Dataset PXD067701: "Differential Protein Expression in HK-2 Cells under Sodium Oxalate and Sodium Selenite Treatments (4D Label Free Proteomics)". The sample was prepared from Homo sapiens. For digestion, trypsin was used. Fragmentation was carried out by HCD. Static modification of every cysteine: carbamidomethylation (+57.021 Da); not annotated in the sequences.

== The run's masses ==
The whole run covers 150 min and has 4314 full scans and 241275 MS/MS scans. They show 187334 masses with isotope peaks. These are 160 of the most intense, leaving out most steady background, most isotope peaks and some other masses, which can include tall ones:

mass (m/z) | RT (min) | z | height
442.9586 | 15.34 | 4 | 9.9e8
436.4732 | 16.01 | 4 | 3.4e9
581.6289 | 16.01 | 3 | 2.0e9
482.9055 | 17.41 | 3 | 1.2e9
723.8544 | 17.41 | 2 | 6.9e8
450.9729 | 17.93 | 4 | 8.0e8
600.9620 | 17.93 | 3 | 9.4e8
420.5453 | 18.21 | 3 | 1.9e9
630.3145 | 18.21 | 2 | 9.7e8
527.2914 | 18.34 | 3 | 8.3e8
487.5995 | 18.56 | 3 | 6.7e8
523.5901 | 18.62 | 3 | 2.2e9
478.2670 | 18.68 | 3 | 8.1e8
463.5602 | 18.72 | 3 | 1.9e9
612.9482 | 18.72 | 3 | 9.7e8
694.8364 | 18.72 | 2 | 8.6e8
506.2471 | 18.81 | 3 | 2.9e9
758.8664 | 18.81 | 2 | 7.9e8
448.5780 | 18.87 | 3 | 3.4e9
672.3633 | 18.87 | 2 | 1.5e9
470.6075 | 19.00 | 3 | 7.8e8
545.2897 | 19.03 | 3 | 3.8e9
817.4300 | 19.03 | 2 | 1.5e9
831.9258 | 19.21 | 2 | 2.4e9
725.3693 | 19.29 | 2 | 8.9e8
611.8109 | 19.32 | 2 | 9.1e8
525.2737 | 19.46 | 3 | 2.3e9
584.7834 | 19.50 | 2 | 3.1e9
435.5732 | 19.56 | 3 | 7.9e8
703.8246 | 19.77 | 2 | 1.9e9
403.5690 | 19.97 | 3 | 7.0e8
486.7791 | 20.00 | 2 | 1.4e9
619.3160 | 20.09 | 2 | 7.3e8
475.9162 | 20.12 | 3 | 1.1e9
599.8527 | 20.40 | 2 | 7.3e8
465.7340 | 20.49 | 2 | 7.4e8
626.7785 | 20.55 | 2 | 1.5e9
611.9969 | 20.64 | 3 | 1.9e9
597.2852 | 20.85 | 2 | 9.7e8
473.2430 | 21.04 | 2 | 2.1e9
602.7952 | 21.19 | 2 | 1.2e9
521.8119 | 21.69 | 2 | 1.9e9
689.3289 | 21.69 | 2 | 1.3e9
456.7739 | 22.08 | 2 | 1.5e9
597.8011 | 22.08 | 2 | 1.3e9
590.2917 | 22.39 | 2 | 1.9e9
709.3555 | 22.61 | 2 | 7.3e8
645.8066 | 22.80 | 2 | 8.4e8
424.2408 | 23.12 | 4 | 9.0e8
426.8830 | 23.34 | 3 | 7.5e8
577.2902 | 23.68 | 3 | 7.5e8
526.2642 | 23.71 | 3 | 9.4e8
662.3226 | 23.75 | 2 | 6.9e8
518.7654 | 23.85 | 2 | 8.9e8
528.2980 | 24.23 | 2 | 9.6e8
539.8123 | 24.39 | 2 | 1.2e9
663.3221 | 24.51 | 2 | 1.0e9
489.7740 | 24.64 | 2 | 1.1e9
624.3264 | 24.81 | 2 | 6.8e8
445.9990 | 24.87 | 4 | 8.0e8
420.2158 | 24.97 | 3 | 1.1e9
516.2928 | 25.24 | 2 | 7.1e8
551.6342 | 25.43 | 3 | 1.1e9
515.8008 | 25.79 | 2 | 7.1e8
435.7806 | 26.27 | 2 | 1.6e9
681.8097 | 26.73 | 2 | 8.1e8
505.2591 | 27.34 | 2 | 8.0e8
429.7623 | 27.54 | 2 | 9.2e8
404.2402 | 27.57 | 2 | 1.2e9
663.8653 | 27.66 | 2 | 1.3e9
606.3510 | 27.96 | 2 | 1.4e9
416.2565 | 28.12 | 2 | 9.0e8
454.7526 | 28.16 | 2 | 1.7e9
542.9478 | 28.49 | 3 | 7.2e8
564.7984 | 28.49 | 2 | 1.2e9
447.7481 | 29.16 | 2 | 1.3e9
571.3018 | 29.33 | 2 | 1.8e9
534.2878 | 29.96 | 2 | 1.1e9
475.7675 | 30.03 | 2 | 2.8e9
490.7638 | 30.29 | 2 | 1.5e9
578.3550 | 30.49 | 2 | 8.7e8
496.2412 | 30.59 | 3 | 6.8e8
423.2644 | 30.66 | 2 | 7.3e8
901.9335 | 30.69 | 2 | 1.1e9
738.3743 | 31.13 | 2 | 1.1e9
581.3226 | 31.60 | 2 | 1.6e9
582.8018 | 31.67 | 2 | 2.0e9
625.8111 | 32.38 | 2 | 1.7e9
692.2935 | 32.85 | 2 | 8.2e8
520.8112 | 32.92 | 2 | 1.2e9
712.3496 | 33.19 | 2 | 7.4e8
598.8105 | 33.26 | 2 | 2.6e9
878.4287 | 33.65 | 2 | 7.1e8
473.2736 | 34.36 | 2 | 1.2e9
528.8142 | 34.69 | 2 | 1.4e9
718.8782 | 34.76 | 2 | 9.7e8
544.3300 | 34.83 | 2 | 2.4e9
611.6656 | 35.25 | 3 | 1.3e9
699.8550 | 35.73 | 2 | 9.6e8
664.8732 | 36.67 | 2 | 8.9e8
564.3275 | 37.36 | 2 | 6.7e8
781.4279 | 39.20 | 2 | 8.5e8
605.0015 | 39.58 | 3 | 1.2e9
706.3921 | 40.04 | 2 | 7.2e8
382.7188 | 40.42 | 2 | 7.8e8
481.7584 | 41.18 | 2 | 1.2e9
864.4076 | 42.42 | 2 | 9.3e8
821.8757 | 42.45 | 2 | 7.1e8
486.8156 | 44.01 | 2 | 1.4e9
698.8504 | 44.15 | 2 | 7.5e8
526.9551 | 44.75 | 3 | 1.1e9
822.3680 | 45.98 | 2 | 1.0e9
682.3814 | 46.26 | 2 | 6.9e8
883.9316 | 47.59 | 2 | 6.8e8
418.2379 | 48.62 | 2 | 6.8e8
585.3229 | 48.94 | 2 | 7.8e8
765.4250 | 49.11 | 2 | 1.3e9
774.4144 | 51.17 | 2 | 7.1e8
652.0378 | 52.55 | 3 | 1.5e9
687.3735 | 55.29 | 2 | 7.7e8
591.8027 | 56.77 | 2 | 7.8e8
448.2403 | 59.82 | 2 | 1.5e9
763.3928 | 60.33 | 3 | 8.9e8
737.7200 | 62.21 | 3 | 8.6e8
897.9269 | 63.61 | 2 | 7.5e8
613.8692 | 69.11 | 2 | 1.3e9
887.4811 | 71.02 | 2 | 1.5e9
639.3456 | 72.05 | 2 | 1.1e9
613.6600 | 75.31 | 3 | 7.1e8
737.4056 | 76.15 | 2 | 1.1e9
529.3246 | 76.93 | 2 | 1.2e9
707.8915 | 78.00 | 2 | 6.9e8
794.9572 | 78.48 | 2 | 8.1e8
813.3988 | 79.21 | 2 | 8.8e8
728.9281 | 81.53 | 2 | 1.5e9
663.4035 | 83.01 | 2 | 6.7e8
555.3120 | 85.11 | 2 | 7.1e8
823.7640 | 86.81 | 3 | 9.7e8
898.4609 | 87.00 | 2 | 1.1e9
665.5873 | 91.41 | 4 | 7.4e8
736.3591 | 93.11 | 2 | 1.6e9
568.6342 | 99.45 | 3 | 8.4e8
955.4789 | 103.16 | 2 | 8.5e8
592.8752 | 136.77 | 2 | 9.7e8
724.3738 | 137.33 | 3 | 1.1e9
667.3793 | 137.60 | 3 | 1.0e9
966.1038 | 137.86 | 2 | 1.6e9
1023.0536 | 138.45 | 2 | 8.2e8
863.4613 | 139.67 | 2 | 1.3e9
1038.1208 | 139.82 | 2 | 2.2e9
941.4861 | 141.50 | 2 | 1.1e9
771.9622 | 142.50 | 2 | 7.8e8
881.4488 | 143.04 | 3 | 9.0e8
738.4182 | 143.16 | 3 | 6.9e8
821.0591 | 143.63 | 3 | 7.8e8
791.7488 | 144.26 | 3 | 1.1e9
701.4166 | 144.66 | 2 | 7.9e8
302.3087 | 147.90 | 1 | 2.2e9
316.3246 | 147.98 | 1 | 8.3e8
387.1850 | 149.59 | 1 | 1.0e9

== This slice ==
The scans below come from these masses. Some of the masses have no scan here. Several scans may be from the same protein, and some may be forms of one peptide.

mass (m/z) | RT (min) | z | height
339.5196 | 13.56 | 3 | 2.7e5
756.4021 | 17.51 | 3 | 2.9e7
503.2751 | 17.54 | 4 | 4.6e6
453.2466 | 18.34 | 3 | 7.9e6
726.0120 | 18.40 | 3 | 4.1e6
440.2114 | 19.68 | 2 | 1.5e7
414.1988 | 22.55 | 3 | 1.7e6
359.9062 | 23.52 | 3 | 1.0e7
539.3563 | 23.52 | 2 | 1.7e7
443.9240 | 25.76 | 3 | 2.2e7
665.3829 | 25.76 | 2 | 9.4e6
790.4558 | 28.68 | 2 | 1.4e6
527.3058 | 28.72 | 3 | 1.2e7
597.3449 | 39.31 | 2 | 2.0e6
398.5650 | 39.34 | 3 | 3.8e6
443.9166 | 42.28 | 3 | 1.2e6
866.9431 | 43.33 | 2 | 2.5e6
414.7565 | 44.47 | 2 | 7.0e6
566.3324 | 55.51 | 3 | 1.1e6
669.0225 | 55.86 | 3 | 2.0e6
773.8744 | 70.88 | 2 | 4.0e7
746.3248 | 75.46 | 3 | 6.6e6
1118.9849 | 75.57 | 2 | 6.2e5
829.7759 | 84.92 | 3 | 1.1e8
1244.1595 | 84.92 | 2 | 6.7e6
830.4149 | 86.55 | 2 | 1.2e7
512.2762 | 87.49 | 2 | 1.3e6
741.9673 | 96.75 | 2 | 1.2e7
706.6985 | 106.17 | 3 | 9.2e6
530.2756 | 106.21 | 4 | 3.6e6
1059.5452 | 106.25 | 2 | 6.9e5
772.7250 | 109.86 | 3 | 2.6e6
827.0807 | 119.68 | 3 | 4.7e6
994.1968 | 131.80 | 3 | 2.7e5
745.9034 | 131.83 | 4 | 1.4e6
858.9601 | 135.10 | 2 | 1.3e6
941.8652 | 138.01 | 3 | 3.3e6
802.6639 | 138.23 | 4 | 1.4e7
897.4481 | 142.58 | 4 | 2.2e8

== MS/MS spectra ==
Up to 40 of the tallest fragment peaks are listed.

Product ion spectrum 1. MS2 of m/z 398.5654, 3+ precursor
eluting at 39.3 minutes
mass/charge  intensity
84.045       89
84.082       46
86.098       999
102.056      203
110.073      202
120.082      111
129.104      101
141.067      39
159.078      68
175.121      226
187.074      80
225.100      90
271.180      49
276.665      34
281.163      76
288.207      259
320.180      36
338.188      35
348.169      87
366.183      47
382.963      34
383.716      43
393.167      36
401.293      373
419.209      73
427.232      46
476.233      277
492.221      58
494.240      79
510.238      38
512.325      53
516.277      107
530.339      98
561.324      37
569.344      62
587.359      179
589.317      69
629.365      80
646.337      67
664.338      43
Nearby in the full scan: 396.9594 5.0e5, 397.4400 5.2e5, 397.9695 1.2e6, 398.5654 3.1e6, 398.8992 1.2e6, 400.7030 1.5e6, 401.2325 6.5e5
Ions assigned:
* 84.045 = Imm-E-H2O
* 86.098 = Imm-L/I
* 102.056 = a1
* 110.073 = Imm-H
* 159.078 = internal GE-CO
* 175.121 = y1
* 187.074 = internal GE
* 271.180 = y2-NH3
* 288.207 = y2
* 338.188 = a3
* 348.169 = b3-H2O
* 366.183 = b3
* 401.293 = y3
* 419.209 = b4-H2O
* 476.233 = b5-H2O
* 494.240 = b5
* 512.325 = y4-H2O
* 530.339 = y4
* 569.344 = y5-H2O
* 587.359 = y5
* 589.317 = b6-H2O
* 646.337 = b7-H2O
Ranked matches:
* EVHAGLGELLR, probability 99%
Protein: Serpin H1 (SERPINH1, P50454)

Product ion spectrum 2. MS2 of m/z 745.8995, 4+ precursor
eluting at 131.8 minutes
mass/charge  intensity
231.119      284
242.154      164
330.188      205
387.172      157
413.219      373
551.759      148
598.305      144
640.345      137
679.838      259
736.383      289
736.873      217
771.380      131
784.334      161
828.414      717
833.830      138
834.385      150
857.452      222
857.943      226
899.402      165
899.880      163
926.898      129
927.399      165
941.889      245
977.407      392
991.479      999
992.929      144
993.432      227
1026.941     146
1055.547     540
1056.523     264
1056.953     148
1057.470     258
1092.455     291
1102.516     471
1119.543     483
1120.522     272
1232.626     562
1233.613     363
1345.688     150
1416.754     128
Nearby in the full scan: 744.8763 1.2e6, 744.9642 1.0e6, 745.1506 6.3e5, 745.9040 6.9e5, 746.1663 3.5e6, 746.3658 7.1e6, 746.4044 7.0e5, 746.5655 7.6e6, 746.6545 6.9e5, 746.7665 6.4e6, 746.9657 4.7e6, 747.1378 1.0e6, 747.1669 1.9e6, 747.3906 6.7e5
Ions assigned:
* 413.219 = y9-H2O²⁺
* 598.305 = b11²⁺
* 679.838 = b12²⁺
* 736.383 = b13²⁺
* 1055.547 = y11
Ranked matches:
* HRDFPDVISGAYIIEVIPDTPAEAGGLK, probability 60%
Protein: Serine protease HTRA1 (HTRA1, Q92743), if the peptide is right

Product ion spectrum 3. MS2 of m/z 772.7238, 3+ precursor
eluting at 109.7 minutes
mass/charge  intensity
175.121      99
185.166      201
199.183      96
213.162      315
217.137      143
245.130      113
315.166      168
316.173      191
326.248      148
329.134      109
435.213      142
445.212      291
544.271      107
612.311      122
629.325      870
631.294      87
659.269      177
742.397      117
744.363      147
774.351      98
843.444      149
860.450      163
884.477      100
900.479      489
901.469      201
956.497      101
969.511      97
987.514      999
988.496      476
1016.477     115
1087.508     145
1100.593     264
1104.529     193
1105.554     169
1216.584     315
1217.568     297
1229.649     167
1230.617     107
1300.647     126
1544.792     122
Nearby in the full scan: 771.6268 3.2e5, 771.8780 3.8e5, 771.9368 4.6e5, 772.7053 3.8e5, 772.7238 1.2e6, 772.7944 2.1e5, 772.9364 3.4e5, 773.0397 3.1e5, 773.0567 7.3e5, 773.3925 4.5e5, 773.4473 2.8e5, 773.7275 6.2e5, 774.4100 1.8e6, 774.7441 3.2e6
Ions assigned:
* 175.121 = y1
* 217.137 = internal PF-CO
* 245.130 = internal PF
* 315.166 = y5²⁺
* 329.134 = b3
* 445.212 = internal PFAE
* 629.325 = y5
* 659.269 = b6
* 742.397 = y6
* 843.444 = y7
* 900.479 = y8
* 969.511 = y9-H2O
* 987.514 = y9
* 1016.477 = b9
* 1087.508 = b10
* 1100.593 = y10
* 1229.649 = y11
* 1300.647 = y12
* 1544.792 = y14
Ranked matches:
* CPAGCLLPFAEISGTIPHGYR, probability 99%
Protein: Discoidin, CUB and LCCL domain-containing protein 2 (DCBLD2, Q96PD2)

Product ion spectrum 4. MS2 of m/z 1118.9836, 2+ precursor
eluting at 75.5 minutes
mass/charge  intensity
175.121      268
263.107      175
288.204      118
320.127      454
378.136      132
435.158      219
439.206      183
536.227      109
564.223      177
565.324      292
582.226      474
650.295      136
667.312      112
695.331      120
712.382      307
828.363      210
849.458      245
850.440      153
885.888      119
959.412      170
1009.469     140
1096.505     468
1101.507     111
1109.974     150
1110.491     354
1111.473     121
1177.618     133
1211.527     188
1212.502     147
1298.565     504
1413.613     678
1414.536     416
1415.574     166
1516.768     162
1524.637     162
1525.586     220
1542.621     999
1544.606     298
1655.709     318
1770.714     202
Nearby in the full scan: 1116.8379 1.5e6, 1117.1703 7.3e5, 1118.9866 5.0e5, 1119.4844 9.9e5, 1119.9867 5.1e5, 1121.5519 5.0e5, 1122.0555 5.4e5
Ions assigned:
* 175.121 = y1
* 288.204 = y2
* 320.127 = b3
* 564.223 = b5-H2O
* 582.226 = b5
* 712.382 = y5
* 828.363 = y13²⁺
* 885.888 = y14²⁺
* 959.412 = y15²⁺
* 1009.469 = y7
* 1096.505 = y8
* 1109.974 = precursor-H2O²⁺
* 1211.527 = y9
* 1298.565 = y10
* 1413.613 = y11
* 1524.637 = y12-H2O
* 1525.586 = y12-NH3
* 1542.621 = y12
* 1655.709 = y13
* 1770.714 = y14
Ranked matches:
* FGDFDIEDSDSCHFNYLR, probability 99%
Protein: Discoidin, CUB and LCCL domain-containing protein 2 (DCBLD2, Q96PD2)

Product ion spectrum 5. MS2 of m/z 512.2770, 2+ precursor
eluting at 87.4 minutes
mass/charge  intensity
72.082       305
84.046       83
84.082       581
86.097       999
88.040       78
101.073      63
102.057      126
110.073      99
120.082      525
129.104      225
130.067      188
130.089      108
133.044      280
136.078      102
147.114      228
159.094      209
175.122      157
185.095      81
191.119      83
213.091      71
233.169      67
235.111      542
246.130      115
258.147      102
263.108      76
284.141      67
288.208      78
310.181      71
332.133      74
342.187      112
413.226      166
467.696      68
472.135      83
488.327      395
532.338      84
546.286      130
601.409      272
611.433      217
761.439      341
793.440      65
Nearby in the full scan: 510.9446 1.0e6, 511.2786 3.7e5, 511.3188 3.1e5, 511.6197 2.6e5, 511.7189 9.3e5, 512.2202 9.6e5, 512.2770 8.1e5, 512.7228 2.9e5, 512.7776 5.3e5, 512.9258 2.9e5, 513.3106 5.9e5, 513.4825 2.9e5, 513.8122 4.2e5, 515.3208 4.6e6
Ions assigned:
* 86.097 = Imm-L/I
* 88.040 = a1
* 120.082 = Imm-F
* 133.044 = Imm-C(cam)
* 175.122 = y1
* 235.111 = a2
* 263.108 = b2
* 288.208 = y2
* 488.327 = y4
* 601.409 = y5
* 761.439 = y6
Ranked matches:
* DFCISLLR, probability 99%
Protein: Integrator complex subunit 3 (INTS3, Q68E01)

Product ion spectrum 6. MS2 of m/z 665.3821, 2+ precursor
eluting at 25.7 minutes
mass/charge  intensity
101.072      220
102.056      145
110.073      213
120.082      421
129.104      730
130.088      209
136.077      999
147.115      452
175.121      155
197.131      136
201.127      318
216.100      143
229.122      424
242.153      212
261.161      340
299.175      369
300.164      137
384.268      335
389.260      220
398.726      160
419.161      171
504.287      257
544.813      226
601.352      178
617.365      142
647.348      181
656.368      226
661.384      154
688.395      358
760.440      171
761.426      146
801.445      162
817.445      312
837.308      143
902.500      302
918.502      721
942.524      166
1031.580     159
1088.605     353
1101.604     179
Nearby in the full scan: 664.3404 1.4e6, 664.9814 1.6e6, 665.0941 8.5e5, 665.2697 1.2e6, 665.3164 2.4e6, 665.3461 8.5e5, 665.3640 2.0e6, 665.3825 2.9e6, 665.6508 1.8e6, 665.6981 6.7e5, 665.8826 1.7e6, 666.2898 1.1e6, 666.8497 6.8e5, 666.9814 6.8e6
Ions assigned:
* 101.072 = a2
* 102.056 = Imm-E
* 129.104 = y1-H2O
* 130.088 = y1-NH3
* 147.115 = y1
* 242.153 = b3
* 261.161 = y2
* 299.175 = b4
* 389.260 = y3
* 504.287 = y4
* 544.813 = y10²⁺
* 601.352 = y11²⁺
* 617.365 = y5
* 656.368 = precursor-H2O²⁺
* 688.395 = y6
* 817.445 = y7
* 918.502 = y8
* 1031.580 = y9
* 1088.605 = y10
Ranked matches:
* AGLGLTEAIDKNK, probability 99%
Protein: Serpin H1 (SERPINH1, P50454)

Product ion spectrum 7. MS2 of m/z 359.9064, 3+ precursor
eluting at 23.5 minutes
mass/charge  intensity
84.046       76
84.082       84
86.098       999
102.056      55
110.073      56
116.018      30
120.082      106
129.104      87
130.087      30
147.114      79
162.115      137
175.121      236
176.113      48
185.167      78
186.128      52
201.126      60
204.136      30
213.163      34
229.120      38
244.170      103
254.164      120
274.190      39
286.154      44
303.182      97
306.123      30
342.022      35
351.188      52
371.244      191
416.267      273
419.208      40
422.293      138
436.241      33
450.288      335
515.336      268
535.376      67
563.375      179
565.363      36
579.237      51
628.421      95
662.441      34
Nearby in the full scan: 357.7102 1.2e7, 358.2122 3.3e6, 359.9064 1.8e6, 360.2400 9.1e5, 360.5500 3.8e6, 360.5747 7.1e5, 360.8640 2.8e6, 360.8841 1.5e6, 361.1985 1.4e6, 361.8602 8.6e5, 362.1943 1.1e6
Ions assigned:
* 84.046 = Imm-Q-NH3
* 86.098 = Imm-L/I
* 175.121 = y1
* 176.113 = b3²⁺
* 185.167 = internal VI-CO
* 213.163 = internal VI
* 254.164 = b2
* 286.154 = y2-NH3
* 303.182 = y2
* 416.267 = y3
* 422.293 = a4
* 450.288 = b4
* 515.336 = y4
* 535.376 = a5
* 563.375 = b5
* 628.421 = y5
* 662.441 = b6
Ranked matches:
* RPPVIVLQR, probability 99%
Protein: Serine protease HTRA1 (HTRA1, Q92743)

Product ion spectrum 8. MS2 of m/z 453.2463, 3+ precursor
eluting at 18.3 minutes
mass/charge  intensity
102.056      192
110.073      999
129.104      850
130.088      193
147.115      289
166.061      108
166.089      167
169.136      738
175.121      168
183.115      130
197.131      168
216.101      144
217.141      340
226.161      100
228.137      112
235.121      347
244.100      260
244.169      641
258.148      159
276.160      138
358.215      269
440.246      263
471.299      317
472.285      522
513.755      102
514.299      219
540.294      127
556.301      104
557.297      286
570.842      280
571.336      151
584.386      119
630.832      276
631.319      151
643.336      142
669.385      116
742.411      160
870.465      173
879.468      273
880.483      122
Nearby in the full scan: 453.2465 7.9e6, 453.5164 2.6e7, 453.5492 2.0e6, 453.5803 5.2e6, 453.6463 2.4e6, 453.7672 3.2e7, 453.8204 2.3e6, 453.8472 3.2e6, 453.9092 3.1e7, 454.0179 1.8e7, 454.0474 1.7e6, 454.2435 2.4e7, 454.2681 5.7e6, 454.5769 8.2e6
Ions assigned:
* 102.056 = Imm-E
* 110.073 = Imm-H
* 175.121 = y1
* 217.141 = a2
* 440.246 = y7²⁺
* 514.299 = y4
* 557.297 = y9²⁺
* 643.336 = y5
* 742.411 = y6
* 879.468 = y7
Ranked matches:
* LMPHHVEPLER, probability 99%
Protein: Serpin H1 (SERPINH1, P50454)

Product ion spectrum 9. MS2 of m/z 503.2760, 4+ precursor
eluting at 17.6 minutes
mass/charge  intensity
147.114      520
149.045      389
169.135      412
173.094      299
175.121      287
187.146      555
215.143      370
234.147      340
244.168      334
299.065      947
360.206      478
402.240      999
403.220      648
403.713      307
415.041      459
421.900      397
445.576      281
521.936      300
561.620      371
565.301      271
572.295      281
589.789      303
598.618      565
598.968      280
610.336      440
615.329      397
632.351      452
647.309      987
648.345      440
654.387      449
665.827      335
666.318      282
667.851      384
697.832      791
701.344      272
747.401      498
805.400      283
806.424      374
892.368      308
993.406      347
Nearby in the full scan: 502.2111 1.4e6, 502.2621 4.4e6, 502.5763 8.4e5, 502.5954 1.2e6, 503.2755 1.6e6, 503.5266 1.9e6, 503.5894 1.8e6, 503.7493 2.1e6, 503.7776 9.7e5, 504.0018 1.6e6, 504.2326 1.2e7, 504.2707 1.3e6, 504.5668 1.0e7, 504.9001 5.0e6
Ions assigned:
* 147.114 = y1
* 421.900 = y12³⁺
* 610.336 = b5
* 632.351 = y17³⁺
* 747.401 = b6
Ranked matches:
* DQRPLHPVANPHAEISTK, probability 55%
Protein: Cell growth-regulating nucleolar protein (LYAR, Q9NX58), if the peptide is right

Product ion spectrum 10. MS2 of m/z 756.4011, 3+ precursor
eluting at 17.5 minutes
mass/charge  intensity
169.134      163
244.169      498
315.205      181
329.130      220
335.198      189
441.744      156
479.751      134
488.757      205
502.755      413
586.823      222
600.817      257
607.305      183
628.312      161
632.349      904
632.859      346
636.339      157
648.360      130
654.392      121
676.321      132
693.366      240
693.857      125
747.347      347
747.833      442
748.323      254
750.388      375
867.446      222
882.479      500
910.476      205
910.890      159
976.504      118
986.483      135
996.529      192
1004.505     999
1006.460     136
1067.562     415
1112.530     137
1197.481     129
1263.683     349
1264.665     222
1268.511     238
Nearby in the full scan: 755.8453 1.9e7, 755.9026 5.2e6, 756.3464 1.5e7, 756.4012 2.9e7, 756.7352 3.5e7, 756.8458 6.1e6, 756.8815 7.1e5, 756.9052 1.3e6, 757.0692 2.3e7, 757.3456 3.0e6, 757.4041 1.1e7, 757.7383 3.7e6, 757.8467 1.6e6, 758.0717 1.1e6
Ions assigned:
* 335.198 = y3
* 441.744 = y8²⁺
* 502.755 = b8²⁺
* 600.817 = b10²⁺
* 632.349 = y12²⁺
* 636.339 = b11²⁺
* 648.360 = y6
* 693.366 = b12²⁺
* 750.388 = precursor-H2O³⁺
* 867.446 = b7
* 882.479 = y8
* 976.504 = a8
* 986.483 = b8-H2O
* 996.529 = y9
* 1004.505 = b8
* 1067.562 = y10
* 1263.683 = y12
Ranked matches:
* EQDQRPLHPVANPHAEISTK, probability 90%
Protein: Cell growth-regulating nucleolar protein (LYAR, Q9NX58)

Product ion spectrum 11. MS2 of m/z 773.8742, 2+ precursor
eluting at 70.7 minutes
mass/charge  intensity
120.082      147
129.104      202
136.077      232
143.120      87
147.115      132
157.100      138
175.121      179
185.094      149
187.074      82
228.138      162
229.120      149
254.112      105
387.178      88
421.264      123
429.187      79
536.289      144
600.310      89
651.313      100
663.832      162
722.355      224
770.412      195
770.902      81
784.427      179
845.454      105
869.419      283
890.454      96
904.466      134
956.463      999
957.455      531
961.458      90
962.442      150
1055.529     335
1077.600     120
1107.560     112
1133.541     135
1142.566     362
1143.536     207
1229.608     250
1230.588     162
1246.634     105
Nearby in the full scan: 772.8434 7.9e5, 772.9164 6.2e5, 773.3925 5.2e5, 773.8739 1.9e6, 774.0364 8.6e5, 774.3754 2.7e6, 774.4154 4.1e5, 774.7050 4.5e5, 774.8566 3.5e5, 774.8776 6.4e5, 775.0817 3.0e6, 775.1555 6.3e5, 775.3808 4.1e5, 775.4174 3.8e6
Ions assigned:
* 120.082 = Imm-F
* 136.077 = Imm-Y
* 157.100 = internal PS-CO
* 175.121 = y1
* 185.094 = internal PS
* 187.074 = internal AD
* 387.178 = b4-H2O
* 421.264 = y3
* 536.289 = y4
* 651.313 = y5
* 663.832 = y12²⁺
* 722.355 = y6
* 869.419 = y7
* 956.463 = y8
* 1055.529 = y9
* 1142.566 = y10
* 1229.608 = y11
Ranked matches:
* YGPSSVSFADDFVR, probability 99%
Protein: Serpin H1 (SERPINH1, P50454)

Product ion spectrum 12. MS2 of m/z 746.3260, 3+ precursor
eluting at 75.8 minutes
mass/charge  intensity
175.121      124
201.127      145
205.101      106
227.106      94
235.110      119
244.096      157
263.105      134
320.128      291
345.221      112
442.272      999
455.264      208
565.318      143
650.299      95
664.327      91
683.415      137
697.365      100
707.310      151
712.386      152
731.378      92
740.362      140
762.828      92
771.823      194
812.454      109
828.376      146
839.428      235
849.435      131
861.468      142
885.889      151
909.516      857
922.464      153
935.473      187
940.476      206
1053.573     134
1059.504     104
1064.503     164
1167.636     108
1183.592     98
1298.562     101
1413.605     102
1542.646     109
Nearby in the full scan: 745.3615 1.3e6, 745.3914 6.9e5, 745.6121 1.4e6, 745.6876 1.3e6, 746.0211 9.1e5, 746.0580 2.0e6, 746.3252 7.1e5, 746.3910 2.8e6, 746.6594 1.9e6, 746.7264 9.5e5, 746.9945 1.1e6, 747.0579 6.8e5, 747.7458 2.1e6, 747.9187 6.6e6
Same neutral mass as scan 4, in a different charge state and at about the same time. Shared peaks include scan 4's b3, y1, y5, y10, y11, y12, y13²⁺ and y14²⁺.
Ions assigned:
* 175.121 = y1
* 205.101 = b2
* 320.128 = b3
* 565.318 = y4
* 707.310 = y11²⁺
* 712.386 = y5
* 762.828 = y12-H2O²⁺
* 771.823 = y12²⁺
* 828.376 = y13²⁺
* 849.435 = y6
* 885.889 = y14²⁺
* 1298.562 = y10
* 1413.605 = y11
* 1542.646 = y12
Ranked matches:
* FGDFDIEDSDSCHFNYLR, probability 99%
Protein: Discoidin, CUB and LCCL domain-containing protein 2 (DCBLD2, Q96PD2)
Probably mixed in: KFTTMMVTLNCPELQPPTK (3+, m/z 746.06): y4 442.272, y6 683.415, b7 839.428, y8 909.516, b8 940.476, y10 1183.592

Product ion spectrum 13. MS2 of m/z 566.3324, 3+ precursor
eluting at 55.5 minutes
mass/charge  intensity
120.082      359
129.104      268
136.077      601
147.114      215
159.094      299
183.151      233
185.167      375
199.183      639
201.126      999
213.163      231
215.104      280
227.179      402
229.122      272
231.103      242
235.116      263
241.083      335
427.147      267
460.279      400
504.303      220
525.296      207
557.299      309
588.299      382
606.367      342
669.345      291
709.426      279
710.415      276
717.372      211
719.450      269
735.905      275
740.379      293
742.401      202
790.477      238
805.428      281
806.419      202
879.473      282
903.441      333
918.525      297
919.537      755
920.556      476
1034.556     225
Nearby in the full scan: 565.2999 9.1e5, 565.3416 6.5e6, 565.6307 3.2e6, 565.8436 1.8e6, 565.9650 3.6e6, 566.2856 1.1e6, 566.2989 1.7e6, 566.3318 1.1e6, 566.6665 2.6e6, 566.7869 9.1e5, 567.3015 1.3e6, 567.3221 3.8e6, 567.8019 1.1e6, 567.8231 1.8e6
Ions assigned:
* 199.183 = a2
* 227.179 = b2
* 557.299 = y9²⁺
* 735.905 = y12²⁺
* 742.401 = y6
* 879.473 = y7
Ranked matches:
* LIILMPHHVEPLER, probability 40%
Protein: Serpin H1 (SERPINH1, P50454), if the peptide is right

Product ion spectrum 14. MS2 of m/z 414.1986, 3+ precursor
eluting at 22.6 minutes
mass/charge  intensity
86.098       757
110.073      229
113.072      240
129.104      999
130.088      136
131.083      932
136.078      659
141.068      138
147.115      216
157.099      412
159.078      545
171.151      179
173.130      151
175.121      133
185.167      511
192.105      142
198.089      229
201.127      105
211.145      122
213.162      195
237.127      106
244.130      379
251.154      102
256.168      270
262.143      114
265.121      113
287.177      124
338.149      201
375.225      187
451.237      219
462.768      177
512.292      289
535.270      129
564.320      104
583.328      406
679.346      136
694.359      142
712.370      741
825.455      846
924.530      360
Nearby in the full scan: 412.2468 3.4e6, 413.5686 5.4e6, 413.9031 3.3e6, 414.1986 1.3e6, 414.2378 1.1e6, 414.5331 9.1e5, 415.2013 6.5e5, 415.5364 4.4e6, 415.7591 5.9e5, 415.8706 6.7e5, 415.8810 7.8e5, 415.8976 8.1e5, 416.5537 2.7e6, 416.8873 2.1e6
Ions assigned: none made
Ranked matches: unknown

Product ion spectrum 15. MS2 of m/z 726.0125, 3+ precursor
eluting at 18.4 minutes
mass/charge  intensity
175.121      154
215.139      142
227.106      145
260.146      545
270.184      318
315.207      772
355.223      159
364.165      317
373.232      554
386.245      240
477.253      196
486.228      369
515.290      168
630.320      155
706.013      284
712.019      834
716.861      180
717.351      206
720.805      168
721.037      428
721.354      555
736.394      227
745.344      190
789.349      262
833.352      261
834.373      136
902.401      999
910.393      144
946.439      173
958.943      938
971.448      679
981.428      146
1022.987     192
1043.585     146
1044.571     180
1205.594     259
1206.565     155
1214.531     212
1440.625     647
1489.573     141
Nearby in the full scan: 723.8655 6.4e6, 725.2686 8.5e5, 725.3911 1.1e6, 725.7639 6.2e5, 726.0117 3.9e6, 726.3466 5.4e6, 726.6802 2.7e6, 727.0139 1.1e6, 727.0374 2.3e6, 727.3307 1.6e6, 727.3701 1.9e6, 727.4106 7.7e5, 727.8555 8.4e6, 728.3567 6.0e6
Ions assigned:
* 227.106 = internal PE
* 260.146 = b2
* 315.207 = y3
* 355.223 = b3-H2O
* 364.165 = internal PEH
* 373.232 = b3
* 386.245 = y4
* 477.253 = internal LPEH
* 486.228 = y9²⁺
* 515.290 = y5
* 630.320 = y6
* 736.394 = b6
* 745.344 = y7
* 789.349 = y15²⁺
* 902.401 = y17²⁺
* 958.943 = y18²⁺
* 971.448 = y9
* 1022.987 = y19²⁺
* 1205.594 = b11
* 1214.531 = y12
* 1440.625 = y14
Ranked matches:
* MKLPEHPEGGEPEDDEAPAK, probability 99%
Protein: Cell growth-regulating nucleolar protein (LYAR, Q9NX58)

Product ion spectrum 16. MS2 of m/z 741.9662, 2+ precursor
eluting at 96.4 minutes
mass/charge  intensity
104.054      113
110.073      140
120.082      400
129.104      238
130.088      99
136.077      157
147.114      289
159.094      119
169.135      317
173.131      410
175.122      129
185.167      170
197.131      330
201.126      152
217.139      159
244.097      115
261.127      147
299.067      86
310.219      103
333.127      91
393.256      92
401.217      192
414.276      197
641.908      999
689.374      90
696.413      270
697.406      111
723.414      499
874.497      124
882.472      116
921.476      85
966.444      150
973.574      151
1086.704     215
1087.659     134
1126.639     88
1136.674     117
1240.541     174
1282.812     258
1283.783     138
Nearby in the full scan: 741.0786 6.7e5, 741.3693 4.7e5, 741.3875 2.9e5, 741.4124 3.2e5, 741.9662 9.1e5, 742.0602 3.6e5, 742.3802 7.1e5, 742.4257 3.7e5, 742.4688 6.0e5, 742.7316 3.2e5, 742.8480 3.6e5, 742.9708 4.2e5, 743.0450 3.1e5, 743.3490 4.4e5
Ions assigned: none made
Ranked matches: unassigned

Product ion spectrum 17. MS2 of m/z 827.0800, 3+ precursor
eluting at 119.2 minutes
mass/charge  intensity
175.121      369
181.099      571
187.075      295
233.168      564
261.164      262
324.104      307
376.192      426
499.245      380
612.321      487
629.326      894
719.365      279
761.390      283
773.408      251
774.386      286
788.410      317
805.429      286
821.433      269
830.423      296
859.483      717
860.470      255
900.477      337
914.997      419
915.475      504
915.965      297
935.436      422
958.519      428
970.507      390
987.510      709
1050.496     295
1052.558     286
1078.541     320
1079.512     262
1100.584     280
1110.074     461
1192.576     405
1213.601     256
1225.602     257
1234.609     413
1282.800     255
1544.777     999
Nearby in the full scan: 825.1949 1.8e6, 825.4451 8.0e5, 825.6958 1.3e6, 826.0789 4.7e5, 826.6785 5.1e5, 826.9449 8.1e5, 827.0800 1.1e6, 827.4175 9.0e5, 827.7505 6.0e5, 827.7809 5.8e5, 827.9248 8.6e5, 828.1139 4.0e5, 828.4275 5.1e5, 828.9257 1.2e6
Compared with scan 3, this peptide measures about 163.07 Da heavier. The peaks in common include that scan's y1, y5, y8, y9, y10 and y14.
Ions assigned:
* 175.121 = y1
* 324.104 = b2
* 612.321 = internal PAGCLL
* 629.326 = y5
* 900.477 = y8
* 935.436 = b8
* 987.510 = y9
* 1078.541 = y20²⁺
* 1100.584 = y10
* 1544.777 = y14
Ranked matches:
* YCPAGCLLPFAEISGTIPHGYR, probability 90%
Protein: Discoidin, CUB and LCCL domain-containing protein 2 (DCBLD2, Q96PD2)

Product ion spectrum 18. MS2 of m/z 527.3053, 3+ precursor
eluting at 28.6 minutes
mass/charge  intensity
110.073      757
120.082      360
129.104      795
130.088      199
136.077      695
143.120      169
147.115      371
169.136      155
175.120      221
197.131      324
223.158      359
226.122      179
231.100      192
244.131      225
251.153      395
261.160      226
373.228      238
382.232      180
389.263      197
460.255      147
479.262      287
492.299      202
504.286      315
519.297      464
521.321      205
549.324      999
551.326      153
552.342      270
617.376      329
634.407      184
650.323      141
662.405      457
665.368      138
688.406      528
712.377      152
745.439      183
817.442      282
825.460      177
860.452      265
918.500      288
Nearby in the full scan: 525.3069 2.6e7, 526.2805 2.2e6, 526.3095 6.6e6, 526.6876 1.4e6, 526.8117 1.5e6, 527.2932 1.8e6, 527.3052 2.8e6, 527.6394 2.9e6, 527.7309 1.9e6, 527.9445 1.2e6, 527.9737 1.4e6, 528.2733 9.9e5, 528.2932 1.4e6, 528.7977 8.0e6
Compared with scan 6, the neutral mass is about 250.14 Da heavier. Shared peaks include that scan's y1, y2, y3, y4, y5, y6, y7 and y8. Shifted by that mass: that scan's b3 to 492.299 (b5 here), b4 to 549.324 (b6 here).
Ions assigned:
* 110.073 = Imm-H
* 129.104 = y1-H2O
* 130.088 = y1-NH3
* 147.115 = y1
* 223.158 = a2
* 231.100 = internal TE
* 244.131 = y2-NH3
* 251.153 = b2
* 261.160 = y2
* 373.228 = b8-H2O²⁺
* 382.232 = b8²⁺
* 389.263 = y3
* 492.299 = b5
* 504.286 = y4
* 549.324 = b6
* 617.376 = y5
* 634.407 = a7
* 662.405 = b7
* 688.406 = y6
* 745.439 = b8-H2O
* 817.442 = y7
* 918.500 = y8
Ranked matches:
* HLAGLGLTEAIDKNK, probability 99%
Protein: Serpin H1 (SERPINH1, P50454)

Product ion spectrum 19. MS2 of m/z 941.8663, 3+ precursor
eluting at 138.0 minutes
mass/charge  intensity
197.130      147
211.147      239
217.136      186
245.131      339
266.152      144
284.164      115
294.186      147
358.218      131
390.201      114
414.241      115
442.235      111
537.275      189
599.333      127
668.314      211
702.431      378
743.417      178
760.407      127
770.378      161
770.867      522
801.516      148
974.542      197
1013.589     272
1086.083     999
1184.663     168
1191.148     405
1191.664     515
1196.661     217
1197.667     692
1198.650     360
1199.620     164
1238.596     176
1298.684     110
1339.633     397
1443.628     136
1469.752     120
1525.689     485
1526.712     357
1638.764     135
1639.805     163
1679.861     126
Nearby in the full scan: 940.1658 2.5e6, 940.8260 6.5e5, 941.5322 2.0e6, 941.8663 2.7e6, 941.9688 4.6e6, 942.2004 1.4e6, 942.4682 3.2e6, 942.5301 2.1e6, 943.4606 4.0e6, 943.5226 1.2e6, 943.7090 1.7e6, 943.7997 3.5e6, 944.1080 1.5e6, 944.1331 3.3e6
Ions assigned: none made
Ranked matches: unidentified

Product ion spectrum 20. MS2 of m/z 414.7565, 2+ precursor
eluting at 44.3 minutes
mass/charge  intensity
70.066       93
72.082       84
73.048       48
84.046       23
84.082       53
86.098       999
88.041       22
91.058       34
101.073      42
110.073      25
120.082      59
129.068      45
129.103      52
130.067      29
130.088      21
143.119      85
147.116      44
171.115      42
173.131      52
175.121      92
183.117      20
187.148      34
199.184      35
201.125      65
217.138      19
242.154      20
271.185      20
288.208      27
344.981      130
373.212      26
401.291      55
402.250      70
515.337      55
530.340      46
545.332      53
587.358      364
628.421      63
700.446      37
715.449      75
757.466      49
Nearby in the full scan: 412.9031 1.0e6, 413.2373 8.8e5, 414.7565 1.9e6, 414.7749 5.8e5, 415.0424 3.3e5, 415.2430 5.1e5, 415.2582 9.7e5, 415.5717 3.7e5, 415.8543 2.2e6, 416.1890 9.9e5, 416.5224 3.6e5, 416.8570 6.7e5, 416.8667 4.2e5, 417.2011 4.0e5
Compared with scan 1, the neutral mass is about 365.18 Da lighter. The peaks in common include scan 1's y1, y2, y3, y4 and y5. Moved by the same mass: that scan's b5 to 129.068 (b2 here).
Ions assigned:
* 84.046 = Imm-E-H2O
* 86.098 = Imm-L/I
* 101.073 = a2
* 129.068 = b2
* 143.119 = internal GL-CO
* 171.115 = internal GL
* 175.121 = y1
* 242.154 = b3
* 271.185 = y2-NH3
* 288.208 = y2
* 401.291 = y3
* 530.340 = y4
* 587.358 = y5
* 700.446 = y6
* 757.466 = y7
Ranked matches:
* AGLGELLR, probability 99%
Protein: Serpin H1 (SERPINH1, P50454)

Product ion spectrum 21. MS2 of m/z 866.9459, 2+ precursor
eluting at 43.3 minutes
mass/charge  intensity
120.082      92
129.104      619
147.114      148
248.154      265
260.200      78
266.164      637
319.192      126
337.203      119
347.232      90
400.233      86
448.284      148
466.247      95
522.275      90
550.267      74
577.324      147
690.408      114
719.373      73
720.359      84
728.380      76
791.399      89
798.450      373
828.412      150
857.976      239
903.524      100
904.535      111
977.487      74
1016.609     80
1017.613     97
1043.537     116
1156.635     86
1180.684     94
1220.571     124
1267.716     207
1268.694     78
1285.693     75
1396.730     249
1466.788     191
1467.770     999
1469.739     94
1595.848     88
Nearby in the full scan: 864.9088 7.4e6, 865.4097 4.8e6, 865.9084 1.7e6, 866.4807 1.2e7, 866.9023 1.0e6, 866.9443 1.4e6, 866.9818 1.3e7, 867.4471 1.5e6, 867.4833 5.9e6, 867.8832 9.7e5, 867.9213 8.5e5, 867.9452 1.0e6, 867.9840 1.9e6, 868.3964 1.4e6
Ions assigned:
* 129.104 = y1-H2O
* 147.114 = y1
* 720.359 = y7
* 791.399 = y8
* 977.487 = y9
* 1220.571 = y11
Ranked matches:
* ALQSINEWAAQTTDGK, probability 80%
Protein: Serpin H1 (SERPINH1, P50454), if the peptide is right

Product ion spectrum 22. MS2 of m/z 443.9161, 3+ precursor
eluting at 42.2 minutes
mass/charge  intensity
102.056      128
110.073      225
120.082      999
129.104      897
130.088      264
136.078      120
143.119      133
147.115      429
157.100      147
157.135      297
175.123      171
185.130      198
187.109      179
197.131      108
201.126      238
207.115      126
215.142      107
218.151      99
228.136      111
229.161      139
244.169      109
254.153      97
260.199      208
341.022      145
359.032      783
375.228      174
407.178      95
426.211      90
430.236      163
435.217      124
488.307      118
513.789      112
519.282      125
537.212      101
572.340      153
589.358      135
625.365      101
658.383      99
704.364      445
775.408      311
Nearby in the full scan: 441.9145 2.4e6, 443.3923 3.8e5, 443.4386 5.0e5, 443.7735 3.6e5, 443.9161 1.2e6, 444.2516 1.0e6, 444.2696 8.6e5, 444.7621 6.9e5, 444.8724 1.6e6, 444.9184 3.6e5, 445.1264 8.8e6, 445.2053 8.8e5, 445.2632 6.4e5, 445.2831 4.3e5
Ions assigned:
* 102.056 = Imm-E
* 110.073 = Imm-H
* 120.082 = Imm-F
* 129.104 = a2
* 130.088 = y1-NH3
* 147.115 = y1
* 157.100 = b2
* 201.126 = internal SL
* 228.136 = internal LN
* 375.228 = y3
* 488.307 = y4
* 513.789 = y9²⁺
* 519.282 = b10-NH3²⁺
* 625.365 = y5
Ranked matches:
* GVFSSLNHIVEK, probability 99%
Protein: Integrator complex subunit 3 (INTS3, Q68E01)

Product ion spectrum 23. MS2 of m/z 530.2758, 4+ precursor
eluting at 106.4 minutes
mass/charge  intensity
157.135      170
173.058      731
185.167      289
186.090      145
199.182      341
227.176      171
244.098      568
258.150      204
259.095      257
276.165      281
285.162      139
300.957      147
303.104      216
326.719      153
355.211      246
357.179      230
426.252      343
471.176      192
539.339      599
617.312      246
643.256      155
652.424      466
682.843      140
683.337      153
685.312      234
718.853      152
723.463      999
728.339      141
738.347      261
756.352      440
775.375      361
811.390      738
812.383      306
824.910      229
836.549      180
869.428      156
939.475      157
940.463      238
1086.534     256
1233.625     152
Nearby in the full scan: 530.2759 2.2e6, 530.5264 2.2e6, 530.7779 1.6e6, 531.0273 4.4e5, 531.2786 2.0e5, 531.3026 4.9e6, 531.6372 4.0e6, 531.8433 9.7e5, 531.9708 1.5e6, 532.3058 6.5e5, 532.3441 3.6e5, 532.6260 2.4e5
Ions assigned:
* 173.058 = b2
* 244.098 = b3
* 258.150 = y2-H2O
* 285.162 = internal VNA
* 357.179 = b4
* 617.312 = y9²⁺
* 682.843 = y10²⁺
* 775.375 = y12²⁺
* 811.390 = y6
* 824.910 = y13²⁺
* 939.475 = y7
* 1086.534 = y8
* 1233.625 = y9
Ranked matches:
* DGALLVNAMFFKPHWDEK, probability 99%
Protein: Serpin H1 (SERPINH1, P50454)

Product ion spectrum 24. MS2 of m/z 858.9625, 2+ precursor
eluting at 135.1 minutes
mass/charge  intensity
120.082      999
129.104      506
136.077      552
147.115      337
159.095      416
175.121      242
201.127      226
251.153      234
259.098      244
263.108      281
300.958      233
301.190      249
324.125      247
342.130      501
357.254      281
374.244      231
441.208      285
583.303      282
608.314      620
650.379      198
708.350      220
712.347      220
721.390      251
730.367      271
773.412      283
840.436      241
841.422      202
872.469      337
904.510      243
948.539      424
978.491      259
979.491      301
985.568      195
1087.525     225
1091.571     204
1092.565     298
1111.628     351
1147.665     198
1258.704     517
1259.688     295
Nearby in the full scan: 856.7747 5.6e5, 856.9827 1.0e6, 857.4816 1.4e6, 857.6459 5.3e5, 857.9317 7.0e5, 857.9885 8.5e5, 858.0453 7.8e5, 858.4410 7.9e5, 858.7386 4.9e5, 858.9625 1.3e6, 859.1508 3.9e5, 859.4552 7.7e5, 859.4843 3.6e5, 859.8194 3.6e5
Ions assigned:
* 120.082 = Imm-F
* 129.104 = y1-H2O
* 136.077 = Imm-Y
* 147.115 = y1
* 259.098 = b2
* 342.130 = b3-H2O
* 374.244 = y3
* 441.208 = b4-H2O
* 721.390 = y12-NH3²⁺
* 1111.628 = y9
* 1258.704 = y10
Ranked matches:
* EETVFYGLQYILNK, probability 90%
Protein: Nicotinamide phosphoribosyltransferase (NAMPT, P43490)

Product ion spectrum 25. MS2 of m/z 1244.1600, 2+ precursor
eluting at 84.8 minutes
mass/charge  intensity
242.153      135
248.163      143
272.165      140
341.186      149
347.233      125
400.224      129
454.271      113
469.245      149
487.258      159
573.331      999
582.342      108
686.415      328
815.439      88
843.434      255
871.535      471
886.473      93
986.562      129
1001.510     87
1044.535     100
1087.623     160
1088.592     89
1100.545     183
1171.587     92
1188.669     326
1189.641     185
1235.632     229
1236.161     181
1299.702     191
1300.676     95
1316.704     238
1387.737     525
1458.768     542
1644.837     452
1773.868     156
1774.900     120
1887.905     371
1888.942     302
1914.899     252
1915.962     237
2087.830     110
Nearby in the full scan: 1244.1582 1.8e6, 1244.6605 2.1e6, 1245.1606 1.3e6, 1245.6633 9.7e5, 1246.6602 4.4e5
Ions assigned:
* 242.153 = internal LQ
* 248.163 = y2
* 272.165 = b3
* 347.233 = y3
* 400.224 = b4
* 469.245 = b5-H2O
* 487.258 = b5
* 573.331 = y5
* 582.342 = b6-H2O
* 686.415 = y6
* 815.439 = a8
* 843.434 = b8
* 871.535 = y8
* 986.562 = y9
* 1044.535 = y19²⁺
* 1087.623 = y10
* 1100.545 = b10
* 1171.587 = b11
* 1188.669 = y11
* 1235.632 = precursor-NH3²⁺
* 1299.702 = y12-NH3
* 1316.704 = y12
* 1387.737 = y13
* 1458.768 = y14
* 1644.837 = y15
Ranked matches:
* SALQSINEWAAQTTDGKLPEVTK, probability 99%
Protein: Serpin H1 (SERPINH1, P50454)

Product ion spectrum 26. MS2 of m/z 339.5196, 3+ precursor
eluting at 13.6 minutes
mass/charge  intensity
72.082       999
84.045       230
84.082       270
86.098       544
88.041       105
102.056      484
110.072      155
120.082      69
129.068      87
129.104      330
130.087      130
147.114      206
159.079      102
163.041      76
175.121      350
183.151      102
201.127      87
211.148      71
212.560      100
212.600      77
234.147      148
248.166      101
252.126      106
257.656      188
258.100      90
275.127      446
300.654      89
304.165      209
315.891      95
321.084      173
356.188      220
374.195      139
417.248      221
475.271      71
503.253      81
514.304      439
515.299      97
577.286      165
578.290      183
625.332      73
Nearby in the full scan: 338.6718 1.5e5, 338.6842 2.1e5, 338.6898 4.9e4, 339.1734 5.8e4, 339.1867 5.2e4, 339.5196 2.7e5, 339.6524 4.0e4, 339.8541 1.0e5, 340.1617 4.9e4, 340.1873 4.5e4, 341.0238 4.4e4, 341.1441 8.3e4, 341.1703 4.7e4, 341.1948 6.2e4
Ions assigned:
* 72.082 = Imm-V
* 84.045 = Imm-E-H2O
* 86.098 = Imm-L/I
* 102.056 = Imm-E
* 110.072 = Imm-H
* 175.121 = y1
* 183.151 = internal PL-CO
* 211.148 = internal PL
* 252.126 = b4²⁺
* 257.656 = y4²⁺
* 275.127 = b2
* 300.654 = b5²⁺
* 304.165 = y2
* 356.188 = b3-H2O
* 374.195 = b3
* 417.248 = y3
* 514.304 = y4
* 625.332 = y5-H2O
Ranked matches:
* HHVEPLER, probability 99%
Protein: Serpin H1 (SERPINH1, P50454)

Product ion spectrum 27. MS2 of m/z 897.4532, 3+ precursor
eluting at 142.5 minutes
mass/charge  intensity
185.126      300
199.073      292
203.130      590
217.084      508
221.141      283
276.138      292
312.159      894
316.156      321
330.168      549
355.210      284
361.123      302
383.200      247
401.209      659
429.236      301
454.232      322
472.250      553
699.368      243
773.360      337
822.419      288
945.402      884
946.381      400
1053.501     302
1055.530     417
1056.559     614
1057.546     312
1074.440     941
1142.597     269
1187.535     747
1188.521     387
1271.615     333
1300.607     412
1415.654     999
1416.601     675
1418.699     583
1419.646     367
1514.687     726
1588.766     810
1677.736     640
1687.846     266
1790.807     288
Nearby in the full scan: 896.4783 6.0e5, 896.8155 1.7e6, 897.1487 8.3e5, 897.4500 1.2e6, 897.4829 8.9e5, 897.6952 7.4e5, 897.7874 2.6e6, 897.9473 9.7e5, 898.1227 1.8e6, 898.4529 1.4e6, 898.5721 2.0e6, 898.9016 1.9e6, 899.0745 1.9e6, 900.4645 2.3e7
Ions assigned:
* 199.073 = b2-H2O
* 217.084 = b2
* 312.159 = b3-H2O
* 330.168 = b3
* 383.200 = b4-H2O
* 401.209 = b4
* 429.236 = internal ISEV
* 454.232 = b5-H2O
* 472.250 = b5
* 945.402 = y8
* 1053.501 = y18²⁺
* 1074.440 = y9
* 1187.535 = y10
* 1300.607 = y11
* 1415.654 = y12
* 1514.687 = y13
* 1677.736 = y14
* 1790.807 = y15
Ranked matches:
* DTLAAISEVLYVDLLEGDTECHAR, probability 90%
Protein: La-related protein 7 (LARP7, Q4G0J3)

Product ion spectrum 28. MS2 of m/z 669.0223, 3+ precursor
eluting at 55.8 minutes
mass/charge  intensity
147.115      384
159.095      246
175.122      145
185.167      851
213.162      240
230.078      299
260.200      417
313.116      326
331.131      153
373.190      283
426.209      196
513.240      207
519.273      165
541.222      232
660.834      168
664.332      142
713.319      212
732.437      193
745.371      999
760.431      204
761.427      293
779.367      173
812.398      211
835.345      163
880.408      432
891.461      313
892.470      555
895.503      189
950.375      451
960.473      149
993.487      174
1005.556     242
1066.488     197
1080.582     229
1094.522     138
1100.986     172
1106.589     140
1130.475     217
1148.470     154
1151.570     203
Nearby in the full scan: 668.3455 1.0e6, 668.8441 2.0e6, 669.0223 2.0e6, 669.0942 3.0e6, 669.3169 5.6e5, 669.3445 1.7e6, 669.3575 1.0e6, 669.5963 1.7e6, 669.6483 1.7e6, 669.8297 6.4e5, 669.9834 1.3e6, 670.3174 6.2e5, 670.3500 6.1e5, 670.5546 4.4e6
Ions assigned:
* 147.115 = y1
* 713.319 = b7
* 732.437 = y6
* 812.398 = b8
* 895.503 = y7
* 1080.582 = y9
Ranked matches:
* TPEDAQAVINAYTEINKK, probability 90%
Protein: La-related protein 7 (LARP7, Q4G0J3)

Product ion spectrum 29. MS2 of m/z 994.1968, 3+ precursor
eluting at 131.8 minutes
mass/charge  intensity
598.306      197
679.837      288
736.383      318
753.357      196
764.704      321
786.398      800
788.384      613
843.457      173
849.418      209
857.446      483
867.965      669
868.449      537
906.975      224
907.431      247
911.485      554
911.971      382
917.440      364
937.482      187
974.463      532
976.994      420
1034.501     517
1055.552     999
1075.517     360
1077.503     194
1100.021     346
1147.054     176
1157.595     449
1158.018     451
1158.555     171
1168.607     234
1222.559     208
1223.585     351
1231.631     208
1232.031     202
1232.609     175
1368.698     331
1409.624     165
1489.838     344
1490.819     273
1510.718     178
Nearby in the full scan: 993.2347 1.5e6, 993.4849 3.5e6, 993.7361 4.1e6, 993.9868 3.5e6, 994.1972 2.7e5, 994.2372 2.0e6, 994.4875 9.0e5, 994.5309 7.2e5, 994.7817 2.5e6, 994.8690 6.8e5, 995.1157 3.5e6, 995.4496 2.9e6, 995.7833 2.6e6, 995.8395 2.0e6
Ions assigned:
* 598.306 = b11²⁺
* 679.837 = b12²⁺
* 736.383 = b13²⁺
* 843.457 = y9
* 849.418 = b7-H2O
* 857.446 = b15²⁺
* 906.975 = b16²⁺
* 1055.552 = y11
* 1168.607 = b21²⁺
Ranked matches:
* HRDFPDVISGAYIIEVIPDTPAEAGGLK, probability 90%
Protein: Serine protease HTRA1 (HTRA1, Q92743)
Probably mixed in: ERPEISPPSDFEHTIHVGFDAVTGEFTGMPEQWAR (4+, m/z 993.24): y6 786.398, y7 917.440, y8 974.463, y9 1075.517

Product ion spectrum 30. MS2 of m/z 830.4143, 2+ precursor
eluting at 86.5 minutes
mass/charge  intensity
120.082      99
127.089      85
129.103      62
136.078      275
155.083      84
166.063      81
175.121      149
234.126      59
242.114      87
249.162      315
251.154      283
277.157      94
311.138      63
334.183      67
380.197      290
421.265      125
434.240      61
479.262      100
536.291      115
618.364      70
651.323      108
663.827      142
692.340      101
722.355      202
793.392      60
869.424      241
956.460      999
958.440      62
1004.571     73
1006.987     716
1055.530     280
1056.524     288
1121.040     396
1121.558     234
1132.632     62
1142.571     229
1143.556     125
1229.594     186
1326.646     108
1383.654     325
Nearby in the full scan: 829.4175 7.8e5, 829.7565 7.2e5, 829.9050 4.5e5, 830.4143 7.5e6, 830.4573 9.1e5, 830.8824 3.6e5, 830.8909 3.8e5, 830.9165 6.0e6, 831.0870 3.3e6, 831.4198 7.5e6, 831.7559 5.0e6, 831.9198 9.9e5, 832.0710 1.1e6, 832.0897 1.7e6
Compared with scan 11, this peptide measures about 113.08 Da heavier. Shared peaks include that scan's y5, y6, y7, y8, y9, y10, y11 and y12²⁺.
Ions assigned:
* 120.082 = Imm-F
* 127.089 = internal GP-CO
* 136.078 = Imm-Y
* 155.083 = internal GP
* 175.121 = y1
* 242.114 = internal GPS
* 249.162 = a2
* 277.157 = b2
* 334.183 = b3
* 421.265 = y3
* 536.291 = y4
* 651.323 = y5
* 663.827 = y12²⁺
* 692.340 = y13²⁺
* 722.355 = y6
* 869.424 = y7
* 956.460 = y8
* 1055.530 = y9
* 1142.571 = y10
* 1229.594 = y11
* 1326.646 = y12
Ranked matches:
* LYGPSSVSFADDFVR, probability 99%
Protein: Serpin H1 (SERPINH1, P50454)

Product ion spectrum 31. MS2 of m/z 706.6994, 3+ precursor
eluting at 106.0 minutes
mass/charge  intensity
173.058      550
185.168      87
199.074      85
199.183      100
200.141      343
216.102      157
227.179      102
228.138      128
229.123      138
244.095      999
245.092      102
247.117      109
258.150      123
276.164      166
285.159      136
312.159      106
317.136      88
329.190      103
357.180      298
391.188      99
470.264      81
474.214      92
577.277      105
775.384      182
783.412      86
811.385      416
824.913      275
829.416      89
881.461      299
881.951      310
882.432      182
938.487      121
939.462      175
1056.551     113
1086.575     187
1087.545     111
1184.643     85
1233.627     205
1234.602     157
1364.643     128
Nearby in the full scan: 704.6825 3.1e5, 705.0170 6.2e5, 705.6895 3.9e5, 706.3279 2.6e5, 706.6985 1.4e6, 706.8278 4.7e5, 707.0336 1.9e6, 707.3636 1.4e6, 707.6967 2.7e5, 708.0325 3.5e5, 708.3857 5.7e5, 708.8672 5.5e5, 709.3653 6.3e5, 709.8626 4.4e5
The same neutral mass as scan 23, at another charge and at about the same time. Recurring here: scan 23's b2, b3, b4, y6, y7, y9, y12²⁺ and y13²⁺.
Ions assigned:
* 173.058 = b2
* 199.183 = internal LL-CO
* 216.102 = a3
* 227.179 = internal LL
* 244.095 = b3
* 258.150 = y2-H2O
* 285.159 = internal VNA
* 357.180 = b4
* 391.188 = y3
* 470.264 = b5
* 577.277 = y4
* 775.384 = y12²⁺
* 811.385 = y6
* 824.913 = y13²⁺
* 881.461 = y14²⁺
* 939.462 = y7
* 1233.627 = y9
* 1364.643 = y10
Ranked matches:
* DGALLVNAMFFKPHWDEK, probability 99%
Protein: Serpin H1 (SERPINH1, P50454)

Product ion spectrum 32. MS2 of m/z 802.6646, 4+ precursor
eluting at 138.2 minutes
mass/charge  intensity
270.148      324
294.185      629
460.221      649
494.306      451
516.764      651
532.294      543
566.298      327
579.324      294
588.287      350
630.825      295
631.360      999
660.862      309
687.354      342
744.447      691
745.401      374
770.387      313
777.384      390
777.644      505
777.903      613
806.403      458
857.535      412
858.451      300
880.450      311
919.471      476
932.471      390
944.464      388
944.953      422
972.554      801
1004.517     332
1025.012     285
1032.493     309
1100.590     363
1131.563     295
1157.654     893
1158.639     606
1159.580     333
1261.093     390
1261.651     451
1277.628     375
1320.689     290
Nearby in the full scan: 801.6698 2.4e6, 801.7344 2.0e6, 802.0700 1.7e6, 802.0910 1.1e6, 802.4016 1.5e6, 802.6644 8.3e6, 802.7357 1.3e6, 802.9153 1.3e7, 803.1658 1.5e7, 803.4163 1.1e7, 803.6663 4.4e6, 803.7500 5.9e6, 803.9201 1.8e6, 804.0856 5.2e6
Ions assigned:
* 270.148 = b3
* 294.185 = y2
* 494.306 = y4
* 579.324 = y10²⁺
* 588.287 = b6
* 631.360 = y5
* 660.862 = y11²⁺
* 687.354 = b7
* 744.447 = y6
* 770.387 = b8-H2O
* 806.403 = b16-H2O²⁺
* 857.535 = y7
* 932.471 = y16²⁺
* 944.464 = b18²⁺
* 972.554 = y8
* 1025.012 = y18²⁺
* 1157.654 = y10
* 1159.580 = b11
* 1320.689 = y11
Ranked matches:
* TPAGNFVTLEEGKGDLEEYGQDLLHTVFK, probability 99%
Protein: Nicotinamide phosphoribosyltransferase (NAMPT, P43490)

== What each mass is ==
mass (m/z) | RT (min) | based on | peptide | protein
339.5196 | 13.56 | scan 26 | HHVEPLER | SERPINH1
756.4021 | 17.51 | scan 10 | EQDQRPLHPVANPHAEISTK | LYAR
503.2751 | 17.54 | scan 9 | DQRPLHPVANPHAEISTK (uncertain) | LYAR, if the peptide is right
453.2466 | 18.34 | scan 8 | LMPHHVEPLER | SERPINH1
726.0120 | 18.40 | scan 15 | MKLPEHPEGGEPEDDEAPAK | LYAR
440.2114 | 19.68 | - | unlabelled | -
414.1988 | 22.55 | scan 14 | unlabelled | -
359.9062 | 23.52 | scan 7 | RPPVIVLQR | HTRA1
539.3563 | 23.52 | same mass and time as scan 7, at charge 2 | RPPVIVLQR | HTRA1
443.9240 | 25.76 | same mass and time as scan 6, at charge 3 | AGLGLTEAIDKNK | SERPINH1
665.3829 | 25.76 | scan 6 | AGLGLTEAIDKNK | SERPINH1
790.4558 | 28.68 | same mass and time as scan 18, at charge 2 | HLAGLGLTEAIDKNK | SERPINH1
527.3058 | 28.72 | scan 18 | HLAGLGLTEAIDKNK | SERPINH1
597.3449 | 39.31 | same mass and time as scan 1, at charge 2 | EVHAGLGELLR | SERPINH1
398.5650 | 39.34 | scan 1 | EVHAGLGELLR | SERPINH1
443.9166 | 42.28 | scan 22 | GVFSSLNHIVEK | INTS3
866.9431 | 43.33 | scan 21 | ALQSINEWAAQTTDGK (uncertain) | SERPINH1, if the peptide is right
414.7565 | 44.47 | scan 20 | AGLGELLR | SERPINH1
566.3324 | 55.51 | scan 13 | LIILMPHHVEPLER (only a guess) | SERPINH1, if the peptide is right
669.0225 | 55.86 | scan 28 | TPEDAQAVINAYTEINKK | LARP7
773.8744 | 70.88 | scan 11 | YGPSSVSFADDFVR | SERPINH1
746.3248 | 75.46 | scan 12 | FGDFDIEDSDSCHFNYLR | DCBLD2
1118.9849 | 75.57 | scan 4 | FGDFDIEDSDSCHFNYLR | DCBLD2
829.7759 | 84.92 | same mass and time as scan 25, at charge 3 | SALQSINEWAAQTTDGKLPEVTK | SERPINH1
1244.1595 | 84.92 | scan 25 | SALQSINEWAAQTTDGKLPEVTK | SERPINH1
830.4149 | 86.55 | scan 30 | LYGPSSVSFADDFVR | SERPINH1
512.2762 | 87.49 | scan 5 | DFCISLLR | INTS3
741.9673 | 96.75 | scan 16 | unlabelled | -
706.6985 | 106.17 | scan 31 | DGALLVNAMFFKPHWDEK | SERPINH1
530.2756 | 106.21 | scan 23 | DGALLVNAMFFKPHWDEK | SERPINH1
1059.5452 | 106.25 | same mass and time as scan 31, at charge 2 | DGALLVNAMFFKPHWDEK | SERPINH1
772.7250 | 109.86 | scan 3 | CPAGCLLPFAEISGTIPHGYR | DCBLD2
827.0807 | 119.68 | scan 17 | YCPAGCLLPFAEISGTIPHGYR | DCBLD2
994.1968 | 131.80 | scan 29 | HRDFPDVISGAYIIEVIPDTPAEAGGLK | HTRA1
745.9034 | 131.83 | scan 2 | HRDFPDVISGAYIIEVIPDTPAEAGGLK (uncertain) | HTRA1, if the peptide is right
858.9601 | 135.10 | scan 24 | EETVFYGLQYILNK | NAMPT
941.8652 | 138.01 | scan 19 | unlabelled | -
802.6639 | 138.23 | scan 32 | TPAGNFVTLEEGKGDLEEYGQDLLHTVFK | NAMPT
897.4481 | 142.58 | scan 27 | DTLAAISEVLYVDLLEGDTECHAR | LARP7

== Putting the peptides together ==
- Scans 1, 6, 8, 11, 18, 20, 23, 25, 26, 30 and 31: 10 peptides of Serpin H1 (SERPINH1, P50454). These scans cover residues 106-116, 134-148, 168-190, 196-213, 270-280 and 320-334 of its 418 residues. Scans 13 and 21 may belong here too.
- Scans 3, 4, 12 and 17: 3 peptides of Discoidin, CUB and LCCL domain-containing protein 2 (DCBLD2, Q96PD2). These scans cover residues 115-132 and 210-231 of its 775 residues.
- Scans 5 and 22: 2 peptides of Integrator complex subunit 3 (INTS3, Q68E01). These scans cover residues 235-242 and 456-467 of its 1043 residues.
- Scans 7 and 29: 2 peptides of Serine protease HTRA1 (HTRA1, Q92743). These scans cover residues 144-152 and 402-429 of its 480 residues. Scan 2 may belong here too.
- Scans 10 and 15: 2 peptides of Cell growth-regulating nucleolar protein (LYAR, Q9NX58). These scans cover residues 149-168 and 287-306 of its 379 residues. Scan 9 may belong here too.
- Scans 24 and 32: 2 peptides of Nicotinamide phosphoribosyltransferase (NAMPT, P43490). These scans cover residues 55-68 and 435-463 of its 491 residues.
- Scans 27 and 28: 2 peptides of La-related protein 7 (LARP7, Q4G0J3). These scans cover residues 473-496 and 499-516 of its 582 residues.